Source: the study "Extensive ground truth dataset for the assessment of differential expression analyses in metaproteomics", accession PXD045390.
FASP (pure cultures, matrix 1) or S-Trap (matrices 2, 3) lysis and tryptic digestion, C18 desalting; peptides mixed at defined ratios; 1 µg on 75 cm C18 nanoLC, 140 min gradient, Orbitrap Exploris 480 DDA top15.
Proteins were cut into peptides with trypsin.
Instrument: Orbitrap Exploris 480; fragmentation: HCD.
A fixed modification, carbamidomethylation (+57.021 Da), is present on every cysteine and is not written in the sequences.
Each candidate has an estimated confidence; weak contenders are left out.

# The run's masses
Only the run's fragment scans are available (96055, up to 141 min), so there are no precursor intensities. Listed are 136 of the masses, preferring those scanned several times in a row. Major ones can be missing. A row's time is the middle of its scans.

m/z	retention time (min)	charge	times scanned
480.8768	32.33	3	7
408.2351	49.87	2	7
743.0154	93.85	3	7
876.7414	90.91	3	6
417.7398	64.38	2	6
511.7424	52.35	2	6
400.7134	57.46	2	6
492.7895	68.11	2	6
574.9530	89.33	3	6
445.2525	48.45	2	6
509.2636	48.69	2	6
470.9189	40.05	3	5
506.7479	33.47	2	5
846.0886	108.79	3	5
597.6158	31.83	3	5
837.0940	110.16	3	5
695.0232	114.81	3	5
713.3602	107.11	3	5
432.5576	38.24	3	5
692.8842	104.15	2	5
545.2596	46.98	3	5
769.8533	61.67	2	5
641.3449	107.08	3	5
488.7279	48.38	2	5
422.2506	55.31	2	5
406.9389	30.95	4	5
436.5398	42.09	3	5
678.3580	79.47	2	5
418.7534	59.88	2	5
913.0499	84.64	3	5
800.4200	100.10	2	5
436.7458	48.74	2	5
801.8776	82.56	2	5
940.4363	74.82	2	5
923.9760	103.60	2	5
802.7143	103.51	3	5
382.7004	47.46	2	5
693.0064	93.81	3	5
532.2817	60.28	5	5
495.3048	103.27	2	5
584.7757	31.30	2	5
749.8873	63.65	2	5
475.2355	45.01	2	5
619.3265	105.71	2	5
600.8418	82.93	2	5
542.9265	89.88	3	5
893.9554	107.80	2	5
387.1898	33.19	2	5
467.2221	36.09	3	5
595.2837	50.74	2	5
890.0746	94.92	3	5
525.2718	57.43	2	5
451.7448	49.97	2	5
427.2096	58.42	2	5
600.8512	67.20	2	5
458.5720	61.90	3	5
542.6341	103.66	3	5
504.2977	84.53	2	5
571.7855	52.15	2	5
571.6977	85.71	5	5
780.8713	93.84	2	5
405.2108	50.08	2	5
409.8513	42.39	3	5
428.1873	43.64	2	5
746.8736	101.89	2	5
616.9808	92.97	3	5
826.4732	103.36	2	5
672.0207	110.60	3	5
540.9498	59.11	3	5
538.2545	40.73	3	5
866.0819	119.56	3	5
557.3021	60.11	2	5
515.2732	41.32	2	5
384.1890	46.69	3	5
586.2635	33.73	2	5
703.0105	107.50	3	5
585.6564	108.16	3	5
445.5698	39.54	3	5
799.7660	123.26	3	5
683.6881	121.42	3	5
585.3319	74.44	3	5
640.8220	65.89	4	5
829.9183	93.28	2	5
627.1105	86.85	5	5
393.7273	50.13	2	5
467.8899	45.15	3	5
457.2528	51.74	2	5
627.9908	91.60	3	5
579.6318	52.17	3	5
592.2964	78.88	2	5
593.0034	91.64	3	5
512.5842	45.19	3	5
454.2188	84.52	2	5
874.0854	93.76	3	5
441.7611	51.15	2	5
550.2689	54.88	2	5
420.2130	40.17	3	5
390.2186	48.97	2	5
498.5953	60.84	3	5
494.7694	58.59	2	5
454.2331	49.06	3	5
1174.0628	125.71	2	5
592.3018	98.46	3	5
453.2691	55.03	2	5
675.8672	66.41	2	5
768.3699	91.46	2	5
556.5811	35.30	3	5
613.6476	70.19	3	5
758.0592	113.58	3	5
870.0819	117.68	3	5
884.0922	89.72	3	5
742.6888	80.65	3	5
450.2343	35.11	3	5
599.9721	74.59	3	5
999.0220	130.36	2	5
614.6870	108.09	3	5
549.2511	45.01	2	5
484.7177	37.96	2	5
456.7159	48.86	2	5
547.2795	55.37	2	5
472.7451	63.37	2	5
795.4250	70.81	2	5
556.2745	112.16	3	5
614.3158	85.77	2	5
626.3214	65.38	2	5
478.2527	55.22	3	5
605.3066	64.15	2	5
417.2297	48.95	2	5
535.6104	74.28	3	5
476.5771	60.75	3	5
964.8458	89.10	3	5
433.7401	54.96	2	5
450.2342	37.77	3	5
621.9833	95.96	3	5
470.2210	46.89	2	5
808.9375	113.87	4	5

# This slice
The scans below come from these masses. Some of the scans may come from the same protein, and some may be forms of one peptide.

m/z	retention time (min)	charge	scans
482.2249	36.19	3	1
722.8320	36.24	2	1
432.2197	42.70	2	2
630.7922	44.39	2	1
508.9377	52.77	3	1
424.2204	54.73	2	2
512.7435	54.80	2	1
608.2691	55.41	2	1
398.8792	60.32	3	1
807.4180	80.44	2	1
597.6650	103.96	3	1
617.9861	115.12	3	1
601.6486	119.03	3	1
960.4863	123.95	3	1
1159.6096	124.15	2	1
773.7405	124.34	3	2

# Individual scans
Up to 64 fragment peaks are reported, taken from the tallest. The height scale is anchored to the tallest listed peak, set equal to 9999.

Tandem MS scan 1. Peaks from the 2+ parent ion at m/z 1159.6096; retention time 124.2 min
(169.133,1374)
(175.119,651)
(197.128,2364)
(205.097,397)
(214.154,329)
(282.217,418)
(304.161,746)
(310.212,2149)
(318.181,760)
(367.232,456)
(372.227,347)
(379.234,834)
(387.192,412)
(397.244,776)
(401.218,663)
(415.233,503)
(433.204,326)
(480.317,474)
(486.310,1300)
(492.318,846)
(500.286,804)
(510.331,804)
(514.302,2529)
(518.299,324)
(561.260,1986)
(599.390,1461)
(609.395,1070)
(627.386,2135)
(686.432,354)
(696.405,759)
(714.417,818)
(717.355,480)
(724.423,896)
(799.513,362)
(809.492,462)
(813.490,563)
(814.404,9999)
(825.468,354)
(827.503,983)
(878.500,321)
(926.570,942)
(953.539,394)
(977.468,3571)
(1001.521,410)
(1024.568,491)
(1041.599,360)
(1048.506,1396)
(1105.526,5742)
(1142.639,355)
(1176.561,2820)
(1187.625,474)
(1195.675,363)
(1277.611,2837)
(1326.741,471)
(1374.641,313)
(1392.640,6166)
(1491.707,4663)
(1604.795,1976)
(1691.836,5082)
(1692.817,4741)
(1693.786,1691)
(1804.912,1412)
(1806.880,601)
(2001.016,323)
Match: FGLPVISLVDTAGAYPGVGAEER
Probability correct: 99%
Close rivals: none
Protein: Acetyl-coenzyme A carboxylase carboxyl transferase subunit alpha (accA, Q1MB43, Rhizobium johnstonii)
Fragment annotation: {"internal-PV-CO": 169.133, "y1": 175.119, "internal-PV": 197.128, "b2": 205.097, "y2": 304.161, "internal-LPV": 310.212, "b3": 318.181, "internal-GLPV": 367.232, "internal-PVIS": 397.244, "b4": 415.233, "y3": 433.204, "a5": 486.310, "internal-PVISL": 510.331, "b5": 514.302, "y5": 561.260, "a6": 599.390, "internal-PVISLV": 609.395, "b6": 627.386, "b7-H2O": 696.405, "b7": 714.417, "y7": 717.355, "b8-H2O": 809.492, "y8": 814.404, "b8": 827.503, "b9": 926.570, "y9": 977.468, "b10": 1041.599, "y10": 1048.506, "y11": 1105.526, "b11": 1142.639, "y12": 1176.561, "b12-H2O": 1195.675, "y13": 1277.611, "y14": 1392.640, "y15": 1491.707, "y16": 1604.795, "y17": 1691.836, "y18": 1804.912, "y20": 2001.016}

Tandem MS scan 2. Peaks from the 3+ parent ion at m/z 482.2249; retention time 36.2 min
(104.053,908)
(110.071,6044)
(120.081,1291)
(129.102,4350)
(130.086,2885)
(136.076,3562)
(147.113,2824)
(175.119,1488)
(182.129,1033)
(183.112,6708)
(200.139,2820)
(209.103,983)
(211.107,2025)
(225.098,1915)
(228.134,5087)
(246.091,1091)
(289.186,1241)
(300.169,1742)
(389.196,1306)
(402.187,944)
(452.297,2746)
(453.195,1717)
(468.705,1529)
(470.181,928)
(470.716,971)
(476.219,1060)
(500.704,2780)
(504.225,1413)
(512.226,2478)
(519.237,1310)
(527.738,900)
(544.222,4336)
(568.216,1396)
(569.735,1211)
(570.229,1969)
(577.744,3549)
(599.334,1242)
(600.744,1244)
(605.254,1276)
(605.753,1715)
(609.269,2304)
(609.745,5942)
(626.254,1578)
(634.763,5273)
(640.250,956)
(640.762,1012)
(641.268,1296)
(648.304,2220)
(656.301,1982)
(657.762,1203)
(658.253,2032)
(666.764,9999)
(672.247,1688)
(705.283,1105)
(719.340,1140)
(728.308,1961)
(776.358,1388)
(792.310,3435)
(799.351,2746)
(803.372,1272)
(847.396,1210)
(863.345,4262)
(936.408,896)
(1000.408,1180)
Match: QVYNHFHDDAAK
Probability correct: 98%
Close rivals: none
Protein: UvrABC system protein C (uvrC, Q1MIX8, Rhizobium johnstonii)
Fragment annotation: {"H immonium": 110.071, "F immonium": 120.081, "y1-H2O": 129.102, "y1-NH3": 130.086, "Y immonium": 136.076, "y1": 147.113, "a2": 200.139, "b2-NH3": 211.107, "b2": 228.134, "y3": 289.186, "y7²⁺": 402.187, "y8²⁺": 470.716, "precursor-H2O³⁺": 476.219, "b8-H2O²⁺": 512.226, "y5": 519.237, "y9²⁺": 527.738, "b9-H2O²⁺": 569.735, "b9-NH3²⁺": 570.229, "b10-H2O²⁺": 605.254, "b10-NH3²⁺": 605.753, "y10²⁺": 609.269, "b11-NH3²⁺": 641.268, "y6": 656.301, "y7": 803.372}
Another precursor seems to contribute: RVPVM(ox)AGAGSNNTR [z=3] - y1 175.119, b4 452.297, b5 599.334, y6 648.304, y7 719.340, y8 776.358, y9 847.396

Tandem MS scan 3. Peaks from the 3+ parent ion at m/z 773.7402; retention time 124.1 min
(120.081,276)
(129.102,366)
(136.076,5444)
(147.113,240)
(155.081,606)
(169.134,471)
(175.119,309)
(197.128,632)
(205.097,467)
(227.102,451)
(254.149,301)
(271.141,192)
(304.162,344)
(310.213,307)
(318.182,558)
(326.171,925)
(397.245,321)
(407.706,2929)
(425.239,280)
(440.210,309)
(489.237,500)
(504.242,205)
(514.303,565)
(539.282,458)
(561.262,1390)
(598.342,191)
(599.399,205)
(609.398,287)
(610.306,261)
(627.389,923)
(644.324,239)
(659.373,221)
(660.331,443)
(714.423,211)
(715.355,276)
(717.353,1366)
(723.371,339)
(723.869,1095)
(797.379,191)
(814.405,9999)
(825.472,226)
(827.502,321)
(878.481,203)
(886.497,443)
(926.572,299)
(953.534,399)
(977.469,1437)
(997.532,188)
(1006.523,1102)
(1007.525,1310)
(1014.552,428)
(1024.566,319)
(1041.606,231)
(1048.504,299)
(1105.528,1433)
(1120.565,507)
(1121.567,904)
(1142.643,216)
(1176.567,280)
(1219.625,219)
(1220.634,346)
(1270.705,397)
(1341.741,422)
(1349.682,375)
Match: FGLPVISLVDTAGAYPGVGAEER isolated at M+1
Probability correct: 99%
Close rivals: none
Protein: Acetyl-coenzyme A carboxylase carboxyl transferase subunit alpha (accA, Q1MB43, Rhizobium johnstonii)
Fragment annotation: {"F immonium": 120.081, "Y immonium": 136.076, "internal-PG": 155.081, "internal-PV-CO": 169.134, "y1": 175.119, "internal-PV": 197.128, "b2": 205.097, "internal-PGV": 254.149, "y2": 304.162, "internal-LPV": 310.213, "b3": 318.182, "internal-PVIS": 397.245, "y8²⁺": 407.706, "y9²⁺": 489.237, "y4": 504.242, "b5": 514.303, "y5": 561.262, "internal-PVISLV": 609.398, "b6": 627.389, "y6": 660.331, "b7": 714.423, "y7": 717.353, "y8-NH3": 797.379, "y8": 814.405, "b8": 827.502, "b9": 926.572, "y9": 977.469, "b10": 1041.606, "y10": 1048.504, "y11": 1105.528, "b11": 1142.643, "y12": 1176.567, "b13": 1270.705, "b14": 1341.741}

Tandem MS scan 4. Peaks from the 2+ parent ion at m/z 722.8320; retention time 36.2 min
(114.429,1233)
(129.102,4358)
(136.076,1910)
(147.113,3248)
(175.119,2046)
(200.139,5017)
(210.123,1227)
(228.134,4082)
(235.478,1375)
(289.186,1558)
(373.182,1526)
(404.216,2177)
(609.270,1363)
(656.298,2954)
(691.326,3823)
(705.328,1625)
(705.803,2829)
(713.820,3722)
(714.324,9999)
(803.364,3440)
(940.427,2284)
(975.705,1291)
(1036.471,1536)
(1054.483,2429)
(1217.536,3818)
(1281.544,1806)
Same neutral mass as scan 2, in a different charge state and at about the same time. Recurring here: scan 2's b2, y1, y3, y6, y7 and y10²⁺.
Match: QVYNHFHDDAAK
Probability correct: 99%
Close rivals: none
Protein: UvrABC system protein C (uvrC, Q1MIX8, Rhizobium johnstonii)
Fragment annotation: {"y1-H2O": 129.102, "Y immonium": 136.076, "y1": 147.113, "a2": 200.139, "b2-H2O": 210.123, "b2": 228.134, "y3": 289.186, "b3-H2O": 373.182, "y4": 404.216, "y10²⁺": 609.270, "y6": 656.298, "precursor-H2O²⁺": 713.820, "precursor-NH3²⁺": 714.324, "y7": 803.364, "y8": 940.427, "y9-H2O": 1036.471, "y9": 1054.483, "y10": 1217.536, "b11-NH3": 1281.544}

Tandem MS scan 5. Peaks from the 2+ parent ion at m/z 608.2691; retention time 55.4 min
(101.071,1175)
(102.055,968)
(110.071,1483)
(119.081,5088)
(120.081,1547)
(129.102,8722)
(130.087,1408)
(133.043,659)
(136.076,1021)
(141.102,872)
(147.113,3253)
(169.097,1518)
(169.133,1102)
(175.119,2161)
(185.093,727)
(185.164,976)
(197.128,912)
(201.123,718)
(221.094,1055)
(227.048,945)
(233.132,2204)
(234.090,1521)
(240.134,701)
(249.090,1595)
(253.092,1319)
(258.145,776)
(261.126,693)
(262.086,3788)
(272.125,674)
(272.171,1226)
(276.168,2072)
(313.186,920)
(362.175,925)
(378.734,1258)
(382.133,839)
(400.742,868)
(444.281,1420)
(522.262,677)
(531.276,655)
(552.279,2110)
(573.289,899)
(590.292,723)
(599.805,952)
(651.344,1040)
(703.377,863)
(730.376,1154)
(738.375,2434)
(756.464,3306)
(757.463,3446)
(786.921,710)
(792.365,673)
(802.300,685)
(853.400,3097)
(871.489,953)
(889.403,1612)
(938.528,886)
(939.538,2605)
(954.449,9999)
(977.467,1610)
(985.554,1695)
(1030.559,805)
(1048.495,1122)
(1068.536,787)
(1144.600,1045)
Match: TCTDSVFETR
Probability correct: 99%
Close rivals: none
Protein: UvrABC system protein C (uvrC, Q1MIX8, Rhizobium johnstonii)
Fragment annotation: {"E immonium": 102.055, "F immonium": 120.081, "C(cam) immonium": 133.043, "y1": 175.119, "a2": 234.090, "b2": 262.086, "y2": 276.168, "y4": 552.279, "y5": 651.344, "y6": 738.375, "y7": 853.400, "y8": 954.449}

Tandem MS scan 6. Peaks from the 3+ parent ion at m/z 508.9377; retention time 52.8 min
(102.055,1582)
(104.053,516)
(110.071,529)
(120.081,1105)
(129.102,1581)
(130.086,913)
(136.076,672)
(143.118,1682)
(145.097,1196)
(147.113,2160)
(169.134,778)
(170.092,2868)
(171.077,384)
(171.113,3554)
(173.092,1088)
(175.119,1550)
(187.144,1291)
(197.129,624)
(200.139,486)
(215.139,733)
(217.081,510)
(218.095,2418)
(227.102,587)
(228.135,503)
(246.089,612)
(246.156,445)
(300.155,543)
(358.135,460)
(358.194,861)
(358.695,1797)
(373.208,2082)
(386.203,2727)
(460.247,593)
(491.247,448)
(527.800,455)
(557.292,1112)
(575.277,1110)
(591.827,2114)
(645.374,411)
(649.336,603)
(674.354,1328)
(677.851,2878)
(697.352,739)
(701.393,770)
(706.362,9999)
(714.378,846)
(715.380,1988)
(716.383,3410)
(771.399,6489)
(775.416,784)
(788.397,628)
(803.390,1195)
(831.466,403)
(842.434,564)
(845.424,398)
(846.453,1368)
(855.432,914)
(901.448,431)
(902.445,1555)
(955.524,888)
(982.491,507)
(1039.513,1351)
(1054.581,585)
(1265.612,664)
Match: unknown

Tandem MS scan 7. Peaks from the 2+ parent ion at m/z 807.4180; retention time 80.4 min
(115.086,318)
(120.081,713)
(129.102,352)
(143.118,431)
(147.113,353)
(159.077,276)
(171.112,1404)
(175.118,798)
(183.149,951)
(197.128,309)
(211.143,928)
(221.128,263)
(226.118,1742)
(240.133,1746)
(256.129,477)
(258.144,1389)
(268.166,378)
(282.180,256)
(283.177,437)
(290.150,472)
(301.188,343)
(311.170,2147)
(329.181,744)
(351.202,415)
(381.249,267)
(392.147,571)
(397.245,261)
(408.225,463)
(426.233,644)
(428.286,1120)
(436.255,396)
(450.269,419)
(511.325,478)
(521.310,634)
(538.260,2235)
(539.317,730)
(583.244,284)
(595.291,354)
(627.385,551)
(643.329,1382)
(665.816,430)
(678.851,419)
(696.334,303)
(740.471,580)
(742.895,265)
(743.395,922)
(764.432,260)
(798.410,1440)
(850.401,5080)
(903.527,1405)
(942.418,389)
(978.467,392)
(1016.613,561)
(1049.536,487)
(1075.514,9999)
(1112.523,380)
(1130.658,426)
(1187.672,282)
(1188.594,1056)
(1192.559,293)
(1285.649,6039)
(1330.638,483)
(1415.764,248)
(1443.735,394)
Match: LGSAPLPQPGTAFSDR
Probability correct: 85%
Close rivals: none
Fragment annotation: {"F immonium": 120.081, "a2": 143.118, "internal-SA": 159.077, "b2": 171.112, "y1": 175.118, "internal-PL-CO": 183.149, "internal-PL": 211.143, "internal-PQ": 226.118, "b3-H2O": 240.133, "internal-SAP": 256.129, "b3": 258.144, "internal-APL": 282.180, "y2": 290.150, "a4": 301.188, "b4-H2O": 311.170, "b4": 329.181, "b5-H2O": 408.225, "b5": 426.233, "internal-PLPQ": 436.255, "a6": 511.325, "b6-H2O": 521.310, "y10²⁺": 538.260, "b6": 539.317, "y5": 595.291, "y12²⁺": 643.329, "y13²⁺": 678.851, "y6": 696.334, "b8": 764.432, "precursor-H2O²⁺": 798.410, "y8": 850.401, "y9": 978.467, "y10": 1075.514, "y11": 1188.594, "y12": 1285.649, "y14": 1443.735}

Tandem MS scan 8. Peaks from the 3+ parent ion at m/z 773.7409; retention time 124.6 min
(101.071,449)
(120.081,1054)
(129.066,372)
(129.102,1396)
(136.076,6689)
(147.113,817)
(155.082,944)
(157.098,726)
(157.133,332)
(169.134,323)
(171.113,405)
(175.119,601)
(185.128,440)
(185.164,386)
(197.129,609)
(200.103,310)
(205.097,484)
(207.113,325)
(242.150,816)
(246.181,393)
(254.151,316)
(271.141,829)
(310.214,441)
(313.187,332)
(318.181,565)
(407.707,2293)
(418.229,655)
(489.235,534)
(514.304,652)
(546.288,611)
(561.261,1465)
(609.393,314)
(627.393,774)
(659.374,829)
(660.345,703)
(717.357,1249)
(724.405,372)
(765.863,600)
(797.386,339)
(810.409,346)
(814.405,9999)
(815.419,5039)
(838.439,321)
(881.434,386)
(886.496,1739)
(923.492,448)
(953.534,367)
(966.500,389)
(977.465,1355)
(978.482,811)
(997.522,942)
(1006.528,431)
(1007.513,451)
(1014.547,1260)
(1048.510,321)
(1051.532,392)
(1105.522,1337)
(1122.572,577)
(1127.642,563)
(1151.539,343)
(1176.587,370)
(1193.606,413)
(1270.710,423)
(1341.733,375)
Match: FGLPVISLVDTAGAYPGVGAEER isolated at M+1
Probability correct: 99%
Close rivals: none
Protein: Acetyl-coenzyme A carboxylase carboxyl transferase subunit alpha (accA, Q1MB43, Rhizobium johnstonii)
Fragment annotation: {"internal-AG-CO": 101.071, "F immonium": 120.081, "internal-AG": 129.066, "internal-GV-CO": 129.102, "Y immonium": 136.076, "internal-PG": 155.082, "internal-GV": 157.098, "internal-PV-CO": 169.134, "internal-GL": 171.113, "y1": 175.119, "internal-PV": 197.129, "internal-AGA": 200.103, "b2": 205.097, "internal-PGV": 254.151, "internal-LPV": 310.214, "b3": 318.181, "y8²⁺": 407.707, "y9²⁺": 489.235, "b5": 514.304, "y5": 561.261, "internal-PVISLV": 609.393, "b6": 627.393, "y7": 717.357, "y8-NH3": 797.386, "y8": 814.405, "y9": 977.465, "y10": 1048.510, "y11": 1105.522, "y12": 1176.587, "b13": 1270.710, "b14": 1341.733}

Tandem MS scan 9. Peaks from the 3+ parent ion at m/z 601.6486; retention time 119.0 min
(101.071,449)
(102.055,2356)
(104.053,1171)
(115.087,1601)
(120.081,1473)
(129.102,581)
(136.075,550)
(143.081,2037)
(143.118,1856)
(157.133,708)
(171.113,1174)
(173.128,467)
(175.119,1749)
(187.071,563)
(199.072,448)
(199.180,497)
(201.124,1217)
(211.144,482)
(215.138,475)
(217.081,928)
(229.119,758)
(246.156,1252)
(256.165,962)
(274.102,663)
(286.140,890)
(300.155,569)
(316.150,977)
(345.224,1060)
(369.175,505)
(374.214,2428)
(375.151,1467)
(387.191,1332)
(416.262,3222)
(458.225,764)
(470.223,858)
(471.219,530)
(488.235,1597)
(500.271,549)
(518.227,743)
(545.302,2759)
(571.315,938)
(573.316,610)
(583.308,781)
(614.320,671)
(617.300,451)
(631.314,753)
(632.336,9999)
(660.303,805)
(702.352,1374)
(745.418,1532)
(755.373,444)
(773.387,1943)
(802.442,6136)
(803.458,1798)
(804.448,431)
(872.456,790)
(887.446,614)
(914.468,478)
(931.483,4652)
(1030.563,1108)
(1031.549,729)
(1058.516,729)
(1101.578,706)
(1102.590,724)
Match: AALSDLMAVEGISEAVAR
Probability correct: 99%
Close rivals: none
Protein: UvrABC system protein C (uvrC, Q1MIX8, Rhizobium johnstonii)
Fragment annotation: {"E immonium": 102.055, "M immonium": 104.053, "a2": 115.087, "b2": 143.081, "internal-AV-CO": 143.118, "internal-AV": 171.113, "internal-LS-CO": 173.128, "y1": 175.119, "internal-EG": 187.071, "internal-SE-H2O": 199.072, "internal-LS": 201.124, "internal-SE": 217.081, "internal-DL": 229.119, "y2": 246.156, "b3": 256.165, "internal-VEG": 286.140, "internal-AVE": 300.155, "internal-LSD": 316.150, "y3": 345.224, "y4": 416.262, "b5": 458.225, "y5": 545.302, "b6": 571.315, "y6-H2O": 614.320, "y6": 632.336, "b7": 702.352, "y7": 745.418, "b8-H2O": 755.373, "b8": 773.387, "y8": 802.442, "b9": 872.456, "y9": 931.483, "y10": 1030.563, "b11": 1058.516, "y11": 1101.578, "y11+i": 1102.590}

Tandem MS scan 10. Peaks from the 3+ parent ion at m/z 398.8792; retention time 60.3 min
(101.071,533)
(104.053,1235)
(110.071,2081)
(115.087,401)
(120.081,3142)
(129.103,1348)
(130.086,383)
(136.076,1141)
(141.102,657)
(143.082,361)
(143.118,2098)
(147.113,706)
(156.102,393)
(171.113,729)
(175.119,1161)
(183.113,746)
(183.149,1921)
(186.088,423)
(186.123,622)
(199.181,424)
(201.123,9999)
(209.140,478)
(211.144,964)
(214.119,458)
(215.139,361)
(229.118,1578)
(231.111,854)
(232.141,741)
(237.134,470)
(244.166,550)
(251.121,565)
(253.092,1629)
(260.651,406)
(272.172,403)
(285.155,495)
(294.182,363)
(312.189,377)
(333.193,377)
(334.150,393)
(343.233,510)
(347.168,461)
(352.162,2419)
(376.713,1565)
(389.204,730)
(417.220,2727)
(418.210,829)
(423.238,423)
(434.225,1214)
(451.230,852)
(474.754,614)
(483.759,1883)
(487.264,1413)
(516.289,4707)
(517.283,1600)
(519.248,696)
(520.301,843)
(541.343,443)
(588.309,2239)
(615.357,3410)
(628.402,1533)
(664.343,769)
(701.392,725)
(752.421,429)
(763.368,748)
Match: DLVDHVVGNAR
Probability correct: 99%
Close rivals: none
Protein: UvrABC system protein C (uvrC, Q1MIX8, Rhizobium johnstonii)
Fragment annotation: {"H immonium": 110.071, "y1": 175.119, "internal-NA": 186.088, "a2": 201.123, "internal-HV-CO": 209.140, "b2": 229.118, "internal-HV": 237.134, "internal-DH": 253.092, "internal-VDH": 352.162, "y7²⁺": 376.713, "y4": 417.220, "y8²⁺": 434.225, "internal-VDHV": 451.230, "y9-H2O²⁺": 474.754, "y9²⁺": 483.759, "y5": 516.289, "y6": 615.357, "y7": 752.421}

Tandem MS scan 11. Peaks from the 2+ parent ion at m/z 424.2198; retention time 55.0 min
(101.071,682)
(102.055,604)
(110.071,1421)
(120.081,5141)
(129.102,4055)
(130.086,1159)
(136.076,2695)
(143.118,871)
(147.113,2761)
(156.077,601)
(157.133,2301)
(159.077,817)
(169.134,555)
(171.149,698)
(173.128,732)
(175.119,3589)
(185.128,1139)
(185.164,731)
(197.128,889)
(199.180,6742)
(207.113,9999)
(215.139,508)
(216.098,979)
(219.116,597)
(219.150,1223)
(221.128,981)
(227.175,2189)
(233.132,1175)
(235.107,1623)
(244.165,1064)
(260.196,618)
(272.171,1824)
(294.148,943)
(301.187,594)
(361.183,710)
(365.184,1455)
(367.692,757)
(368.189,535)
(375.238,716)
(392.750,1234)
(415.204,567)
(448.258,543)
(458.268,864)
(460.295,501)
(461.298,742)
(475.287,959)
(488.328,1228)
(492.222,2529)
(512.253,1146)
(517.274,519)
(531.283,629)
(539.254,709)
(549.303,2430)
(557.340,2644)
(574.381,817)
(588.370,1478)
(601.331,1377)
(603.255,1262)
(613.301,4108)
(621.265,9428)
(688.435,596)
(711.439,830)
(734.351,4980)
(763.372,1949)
Match: ILEMADR
Probability correct: 98%
Close rivals: none
Protein: Acetyl-coenzyme A carboxylase carboxyl transferase subunit alpha (accA, Q1MB43, Rhizobium johnstonii)
Fragment annotation: {"E immonium": 102.055, "y1": 175.119, "a2": 199.180, "b2": 227.175, "y3": 361.183, "y4": 492.222, "y5-H2O": 603.255, "y5": 621.265, "y6": 734.351}

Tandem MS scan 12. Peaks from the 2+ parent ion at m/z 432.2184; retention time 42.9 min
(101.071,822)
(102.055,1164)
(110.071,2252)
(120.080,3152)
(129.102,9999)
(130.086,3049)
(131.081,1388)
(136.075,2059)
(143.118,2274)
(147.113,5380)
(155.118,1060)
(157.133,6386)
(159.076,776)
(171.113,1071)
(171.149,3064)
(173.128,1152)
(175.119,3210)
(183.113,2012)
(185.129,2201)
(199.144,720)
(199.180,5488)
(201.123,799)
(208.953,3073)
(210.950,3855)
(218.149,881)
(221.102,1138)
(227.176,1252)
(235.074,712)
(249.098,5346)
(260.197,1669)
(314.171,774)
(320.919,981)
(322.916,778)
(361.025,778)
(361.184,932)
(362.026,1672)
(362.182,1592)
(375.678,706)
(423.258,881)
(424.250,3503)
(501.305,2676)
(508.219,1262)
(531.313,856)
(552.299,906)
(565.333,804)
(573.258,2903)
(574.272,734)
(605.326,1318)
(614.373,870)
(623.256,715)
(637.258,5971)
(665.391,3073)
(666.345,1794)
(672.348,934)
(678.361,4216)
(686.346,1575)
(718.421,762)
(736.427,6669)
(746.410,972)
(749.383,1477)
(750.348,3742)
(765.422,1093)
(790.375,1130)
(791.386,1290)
Against scan 11, this peptide measures about 16.00 Da heavier. Recurring here: that scan's b2, y1 and y3. Shifted by that mass: that scan's y4 to 508.219, y5 to 637.258, y6 to 750.348.
Match: ILEM(ox)ADR
Probability correct: 98%
Close rivals: none
Protein: Acetyl-coenzyme A carboxylase carboxyl transferase subunit alpha (accA, Q1MB43, Rhizobium johnstonii)
Fragment annotation: {"E immonium": 102.055, "y1": 175.119, "a2": 199.180, "b2": 227.176, "y3": 361.184, "y6²⁺": 375.678, "y4": 508.219, "y5": 637.258, "y6-CH4SO": 686.346, "y6": 750.348}
Another precursor seems to contribute: KALEYLK [z=2] - y1 147.113, y2 260.197, y3 423.258, y5 665.391, b6 718.421, y6 736.427

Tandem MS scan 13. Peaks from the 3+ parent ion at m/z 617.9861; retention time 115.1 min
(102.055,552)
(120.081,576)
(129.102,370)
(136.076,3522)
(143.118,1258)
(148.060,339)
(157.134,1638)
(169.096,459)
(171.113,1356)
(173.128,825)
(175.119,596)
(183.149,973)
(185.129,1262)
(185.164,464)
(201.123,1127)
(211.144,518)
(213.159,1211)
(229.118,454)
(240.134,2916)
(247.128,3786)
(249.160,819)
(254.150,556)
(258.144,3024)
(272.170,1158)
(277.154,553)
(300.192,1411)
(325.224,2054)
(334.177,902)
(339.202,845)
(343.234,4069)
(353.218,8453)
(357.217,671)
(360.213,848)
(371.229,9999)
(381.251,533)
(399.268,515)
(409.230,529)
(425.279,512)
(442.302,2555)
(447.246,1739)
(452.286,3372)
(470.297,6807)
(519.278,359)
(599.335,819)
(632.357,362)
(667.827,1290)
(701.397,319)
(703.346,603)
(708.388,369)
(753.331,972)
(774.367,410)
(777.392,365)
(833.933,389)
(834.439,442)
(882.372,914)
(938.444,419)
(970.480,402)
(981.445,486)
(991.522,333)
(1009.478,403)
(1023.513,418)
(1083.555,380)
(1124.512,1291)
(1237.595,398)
Match: GLYIAPIDADDLWHPR
Probability correct: 99%
Close rivals: none
Protein: Glycosyltransferase (RL3631, Q1MD57, Rhizobium johnstonii)
Fragment annotation: {"Y immonium": 136.076, "a2": 143.118, "b2": 171.113, "y1": 175.119, "y2": 272.170, "b3": 334.177, "y3": 409.230, "y11²⁺": 667.827, "y12²⁺": 703.346, "y5": 708.388, "y7": 938.444, "y8": 1009.478, "y9": 1124.512, "y10": 1237.595}

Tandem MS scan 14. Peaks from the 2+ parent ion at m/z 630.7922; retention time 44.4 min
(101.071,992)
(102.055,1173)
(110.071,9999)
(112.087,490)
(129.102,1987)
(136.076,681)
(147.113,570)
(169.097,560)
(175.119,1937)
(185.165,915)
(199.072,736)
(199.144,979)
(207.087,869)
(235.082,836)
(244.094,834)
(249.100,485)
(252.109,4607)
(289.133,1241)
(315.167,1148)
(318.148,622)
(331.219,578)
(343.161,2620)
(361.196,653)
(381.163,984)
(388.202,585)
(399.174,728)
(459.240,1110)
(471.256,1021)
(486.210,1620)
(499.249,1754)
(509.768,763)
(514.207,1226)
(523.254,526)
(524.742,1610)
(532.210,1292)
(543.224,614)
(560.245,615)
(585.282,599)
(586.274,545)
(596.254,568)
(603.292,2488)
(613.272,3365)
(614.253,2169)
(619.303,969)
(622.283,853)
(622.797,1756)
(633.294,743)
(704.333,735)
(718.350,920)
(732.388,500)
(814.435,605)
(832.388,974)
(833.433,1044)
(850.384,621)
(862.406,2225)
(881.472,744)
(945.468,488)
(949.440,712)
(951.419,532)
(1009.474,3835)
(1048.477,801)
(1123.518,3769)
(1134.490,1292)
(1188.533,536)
Match: HNFGSPRPEGY
Probability correct: 60%
Close rivals: none
Protein: Acetyl-coenzyme A carboxylase carboxyl transferase subunit alpha (accA, Q1MB43, Rhizobium johnstonii), if the peptide is right
Fragment annotation: {"E immonium": 102.055, "H immonium": 110.071, "R-NH3 immonium": 112.087, "Y immonium": 136.076, "b2-NH3": 235.082, "b2": 252.109, "b3-H2O": 381.163, "b3": 399.174, "b5": 543.224, "y5-H2O": 603.292, "precursor-NH3²⁺": 622.283, "y6": 718.350, "y8": 862.406, "y9": 1009.474, "y10": 1123.518}

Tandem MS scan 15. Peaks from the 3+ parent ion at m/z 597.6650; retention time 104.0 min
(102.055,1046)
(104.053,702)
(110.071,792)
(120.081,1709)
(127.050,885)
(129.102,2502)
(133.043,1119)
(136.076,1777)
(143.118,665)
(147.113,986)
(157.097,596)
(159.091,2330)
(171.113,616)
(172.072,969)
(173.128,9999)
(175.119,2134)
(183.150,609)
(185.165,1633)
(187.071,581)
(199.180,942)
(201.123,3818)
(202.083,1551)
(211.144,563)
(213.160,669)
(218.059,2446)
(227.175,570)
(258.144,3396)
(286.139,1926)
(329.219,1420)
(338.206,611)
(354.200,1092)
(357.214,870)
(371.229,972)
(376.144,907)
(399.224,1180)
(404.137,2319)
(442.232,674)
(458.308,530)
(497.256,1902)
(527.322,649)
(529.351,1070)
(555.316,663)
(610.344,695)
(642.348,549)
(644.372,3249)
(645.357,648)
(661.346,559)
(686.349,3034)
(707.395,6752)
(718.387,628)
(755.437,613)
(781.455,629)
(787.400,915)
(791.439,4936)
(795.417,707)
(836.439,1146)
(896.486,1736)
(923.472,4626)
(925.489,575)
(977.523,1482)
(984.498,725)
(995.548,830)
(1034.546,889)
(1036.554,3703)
Match: SLGVIDGIISEPLGGAHR
Probability correct: 99%
Close rivals: none
Protein: Acetyl-coenzyme A carboxylase carboxyl transferase subunit alpha (accA, Q1MB43, Rhizobium johnstonii)
Fragment annotation: {"E immonium": 102.055, "H immonium": 110.071, "internal-GV-CO": 129.102, "internal-LG-CO": 143.118, "internal-GV": 157.097, "internal-LG": 171.113, "a2": 173.128, "y1": 175.119, "internal-PL-CO": 183.150, "internal-VI-CO": 185.165, "internal-II-CO": 199.180, "b2": 201.123, "internal-PL": 211.144, "internal-VI": 213.160, "internal-II": 227.175, "b3": 258.144, "internal-IDG": 286.139, "a4": 329.219, "y7²⁺": 354.200, "b4": 357.214, "internal-GIIS": 371.229, "internal-IDGI": 399.224, "y5": 497.256, "y6": 610.344, "b7": 642.348, "y13²⁺": 661.346, "y7": 707.395, "b8": 755.437, "y8": 836.439, "y9": 923.472, "y10": 1036.554}
Another precursor seems to contribute: CGWFDAALVR [z=2] - b2 218.059, b3 404.137, y4 458.308, y6 644.372, y7 791.439, y8 977.523, y9 1034.546

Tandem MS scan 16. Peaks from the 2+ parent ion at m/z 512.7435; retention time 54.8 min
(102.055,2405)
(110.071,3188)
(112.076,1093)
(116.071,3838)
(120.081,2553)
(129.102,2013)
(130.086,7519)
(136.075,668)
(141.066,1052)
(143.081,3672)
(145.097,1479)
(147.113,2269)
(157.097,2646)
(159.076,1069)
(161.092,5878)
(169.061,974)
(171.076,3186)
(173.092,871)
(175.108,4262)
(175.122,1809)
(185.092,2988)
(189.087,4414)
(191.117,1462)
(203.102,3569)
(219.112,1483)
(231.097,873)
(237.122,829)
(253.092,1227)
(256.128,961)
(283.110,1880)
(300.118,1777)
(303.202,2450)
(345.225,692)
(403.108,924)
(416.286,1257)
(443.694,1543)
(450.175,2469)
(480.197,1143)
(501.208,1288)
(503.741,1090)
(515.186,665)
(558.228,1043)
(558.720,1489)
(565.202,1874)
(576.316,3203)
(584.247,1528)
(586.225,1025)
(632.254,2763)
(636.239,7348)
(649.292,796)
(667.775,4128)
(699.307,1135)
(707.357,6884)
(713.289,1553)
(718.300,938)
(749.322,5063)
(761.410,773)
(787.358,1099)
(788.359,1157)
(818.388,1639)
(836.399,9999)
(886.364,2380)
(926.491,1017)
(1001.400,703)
Match: STEMCLGVK
Probability correct: 99%
Close rivals: none
Protein: Acetyl-coenzyme A carboxylase carboxyl transferase subunit alpha (accA, Q1MB43, Rhizobium johnstonii)
Fragment annotation: {"E immonium": 102.055, "y1-H2O": 129.102, "y1-NH3": 130.086, "y1": 147.113, "a2": 161.092, "b2-H2O": 171.076, "b2": 189.087, "b3-H2O": 300.118, "y3": 303.202, "y4": 416.286, "precursor-H2O²⁺": 503.741, "y5": 576.316, "y6": 707.357, "y7-H2O": 818.388, "y7": 836.399}
Another precursor seems to contribute: TTAFDDHLADCDR [z=3] - b2 203.102, y3 450.175, y4 565.202, y5 636.239, y6 749.322

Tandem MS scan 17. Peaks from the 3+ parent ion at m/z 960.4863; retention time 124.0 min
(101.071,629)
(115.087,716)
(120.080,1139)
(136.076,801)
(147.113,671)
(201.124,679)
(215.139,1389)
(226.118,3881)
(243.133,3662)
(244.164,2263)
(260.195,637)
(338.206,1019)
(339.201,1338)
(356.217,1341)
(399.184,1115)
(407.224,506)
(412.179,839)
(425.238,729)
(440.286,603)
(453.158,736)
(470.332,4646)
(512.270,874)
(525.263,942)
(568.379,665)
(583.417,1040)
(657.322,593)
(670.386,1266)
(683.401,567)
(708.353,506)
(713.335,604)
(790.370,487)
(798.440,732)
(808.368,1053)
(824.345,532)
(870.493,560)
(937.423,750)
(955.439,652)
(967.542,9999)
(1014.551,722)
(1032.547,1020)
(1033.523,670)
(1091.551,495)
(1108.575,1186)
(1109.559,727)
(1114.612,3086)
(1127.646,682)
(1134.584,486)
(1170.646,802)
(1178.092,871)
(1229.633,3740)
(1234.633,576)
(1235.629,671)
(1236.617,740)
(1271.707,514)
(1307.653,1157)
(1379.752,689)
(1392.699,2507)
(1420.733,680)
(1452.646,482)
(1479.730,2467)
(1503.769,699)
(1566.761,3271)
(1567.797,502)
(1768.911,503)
Match: ADPQLSSAEVLNSFLAQFYDDKPVPK
Probability correct: 99%
Close rivals: none
Protein: UvrABC system protein C (uvrC, Q1MIX8, Rhizobium johnstonii)
Fragment annotation: {"Q immonium": 101.071, "F immonium": 120.080, "Y immonium": 136.076, "y1": 147.113, "y2": 244.164, "internal-PQL": 339.201, "b4": 412.179, "y4": 440.286, "b5": 525.263, "y5": 568.379, "y6": 683.401, "y7": 798.440, "y9-NH3": 1091.551, "y9": 1108.575, "y20²⁺": 1134.584, "y21²⁺": 1178.092, "y22²⁺": 1234.633, "y10": 1236.617, "y11": 1307.653, "y12": 1420.733, "y13": 1567.797, "y15": 1768.911}

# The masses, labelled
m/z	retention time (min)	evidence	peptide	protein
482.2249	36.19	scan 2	QVYNHFHDDAAK	uvrC
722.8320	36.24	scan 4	QVYNHFHDDAAK	uvrC
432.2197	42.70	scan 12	ILEM(ox)ADR	accA
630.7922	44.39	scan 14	HNFGSPRPEGY (uncertain)	accA, if the peptide is right
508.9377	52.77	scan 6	unknown	-
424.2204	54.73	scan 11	ILEMADR	accA
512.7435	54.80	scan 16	STEMCLGVK	accA
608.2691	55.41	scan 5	TCTDSVFETR	uvrC
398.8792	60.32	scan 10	DLVDHVVGNAR	uvrC
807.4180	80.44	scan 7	LGSAPLPQPGTAFSDR	-
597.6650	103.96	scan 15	SLGVIDGIISEPLGGAHR	accA
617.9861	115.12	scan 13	GLYIAPIDADDLWHPR	Glycosyltransferase (Q1MD57)
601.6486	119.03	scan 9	AALSDLMAVEGISEAVAR	uvrC
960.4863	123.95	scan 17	ADPQLSSAEVLNSFLAQFYDDKPVPK	uvrC
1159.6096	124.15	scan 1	FGLPVISLVDTAGAYPGVGAEER	accA
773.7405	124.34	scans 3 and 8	FGLPVISLVDTAGAYPGVGAEER isolated at M+1	accA

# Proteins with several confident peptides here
- Scans 1, 3, 8, 11, 12, 15 and 16: 4 peptides of Acetyl-coenzyme A carboxylase carboxyl transferase subunit alpha (accA, Q1MB43, Rhizobium johnstonii). These scans cover residues 143-172, 181-189 and 257-274 of its 317 residues. Scan 14 may belong here too.
- Scans 2, 4, 5, 9, 10 and 17: 5 peptides of UvrABC system protein C (uvrC, Q1MIX8, Rhizobium johnstonii). These scans cover residues 204-213, 337-362, 400-410 and 651-680 of its 680 residues.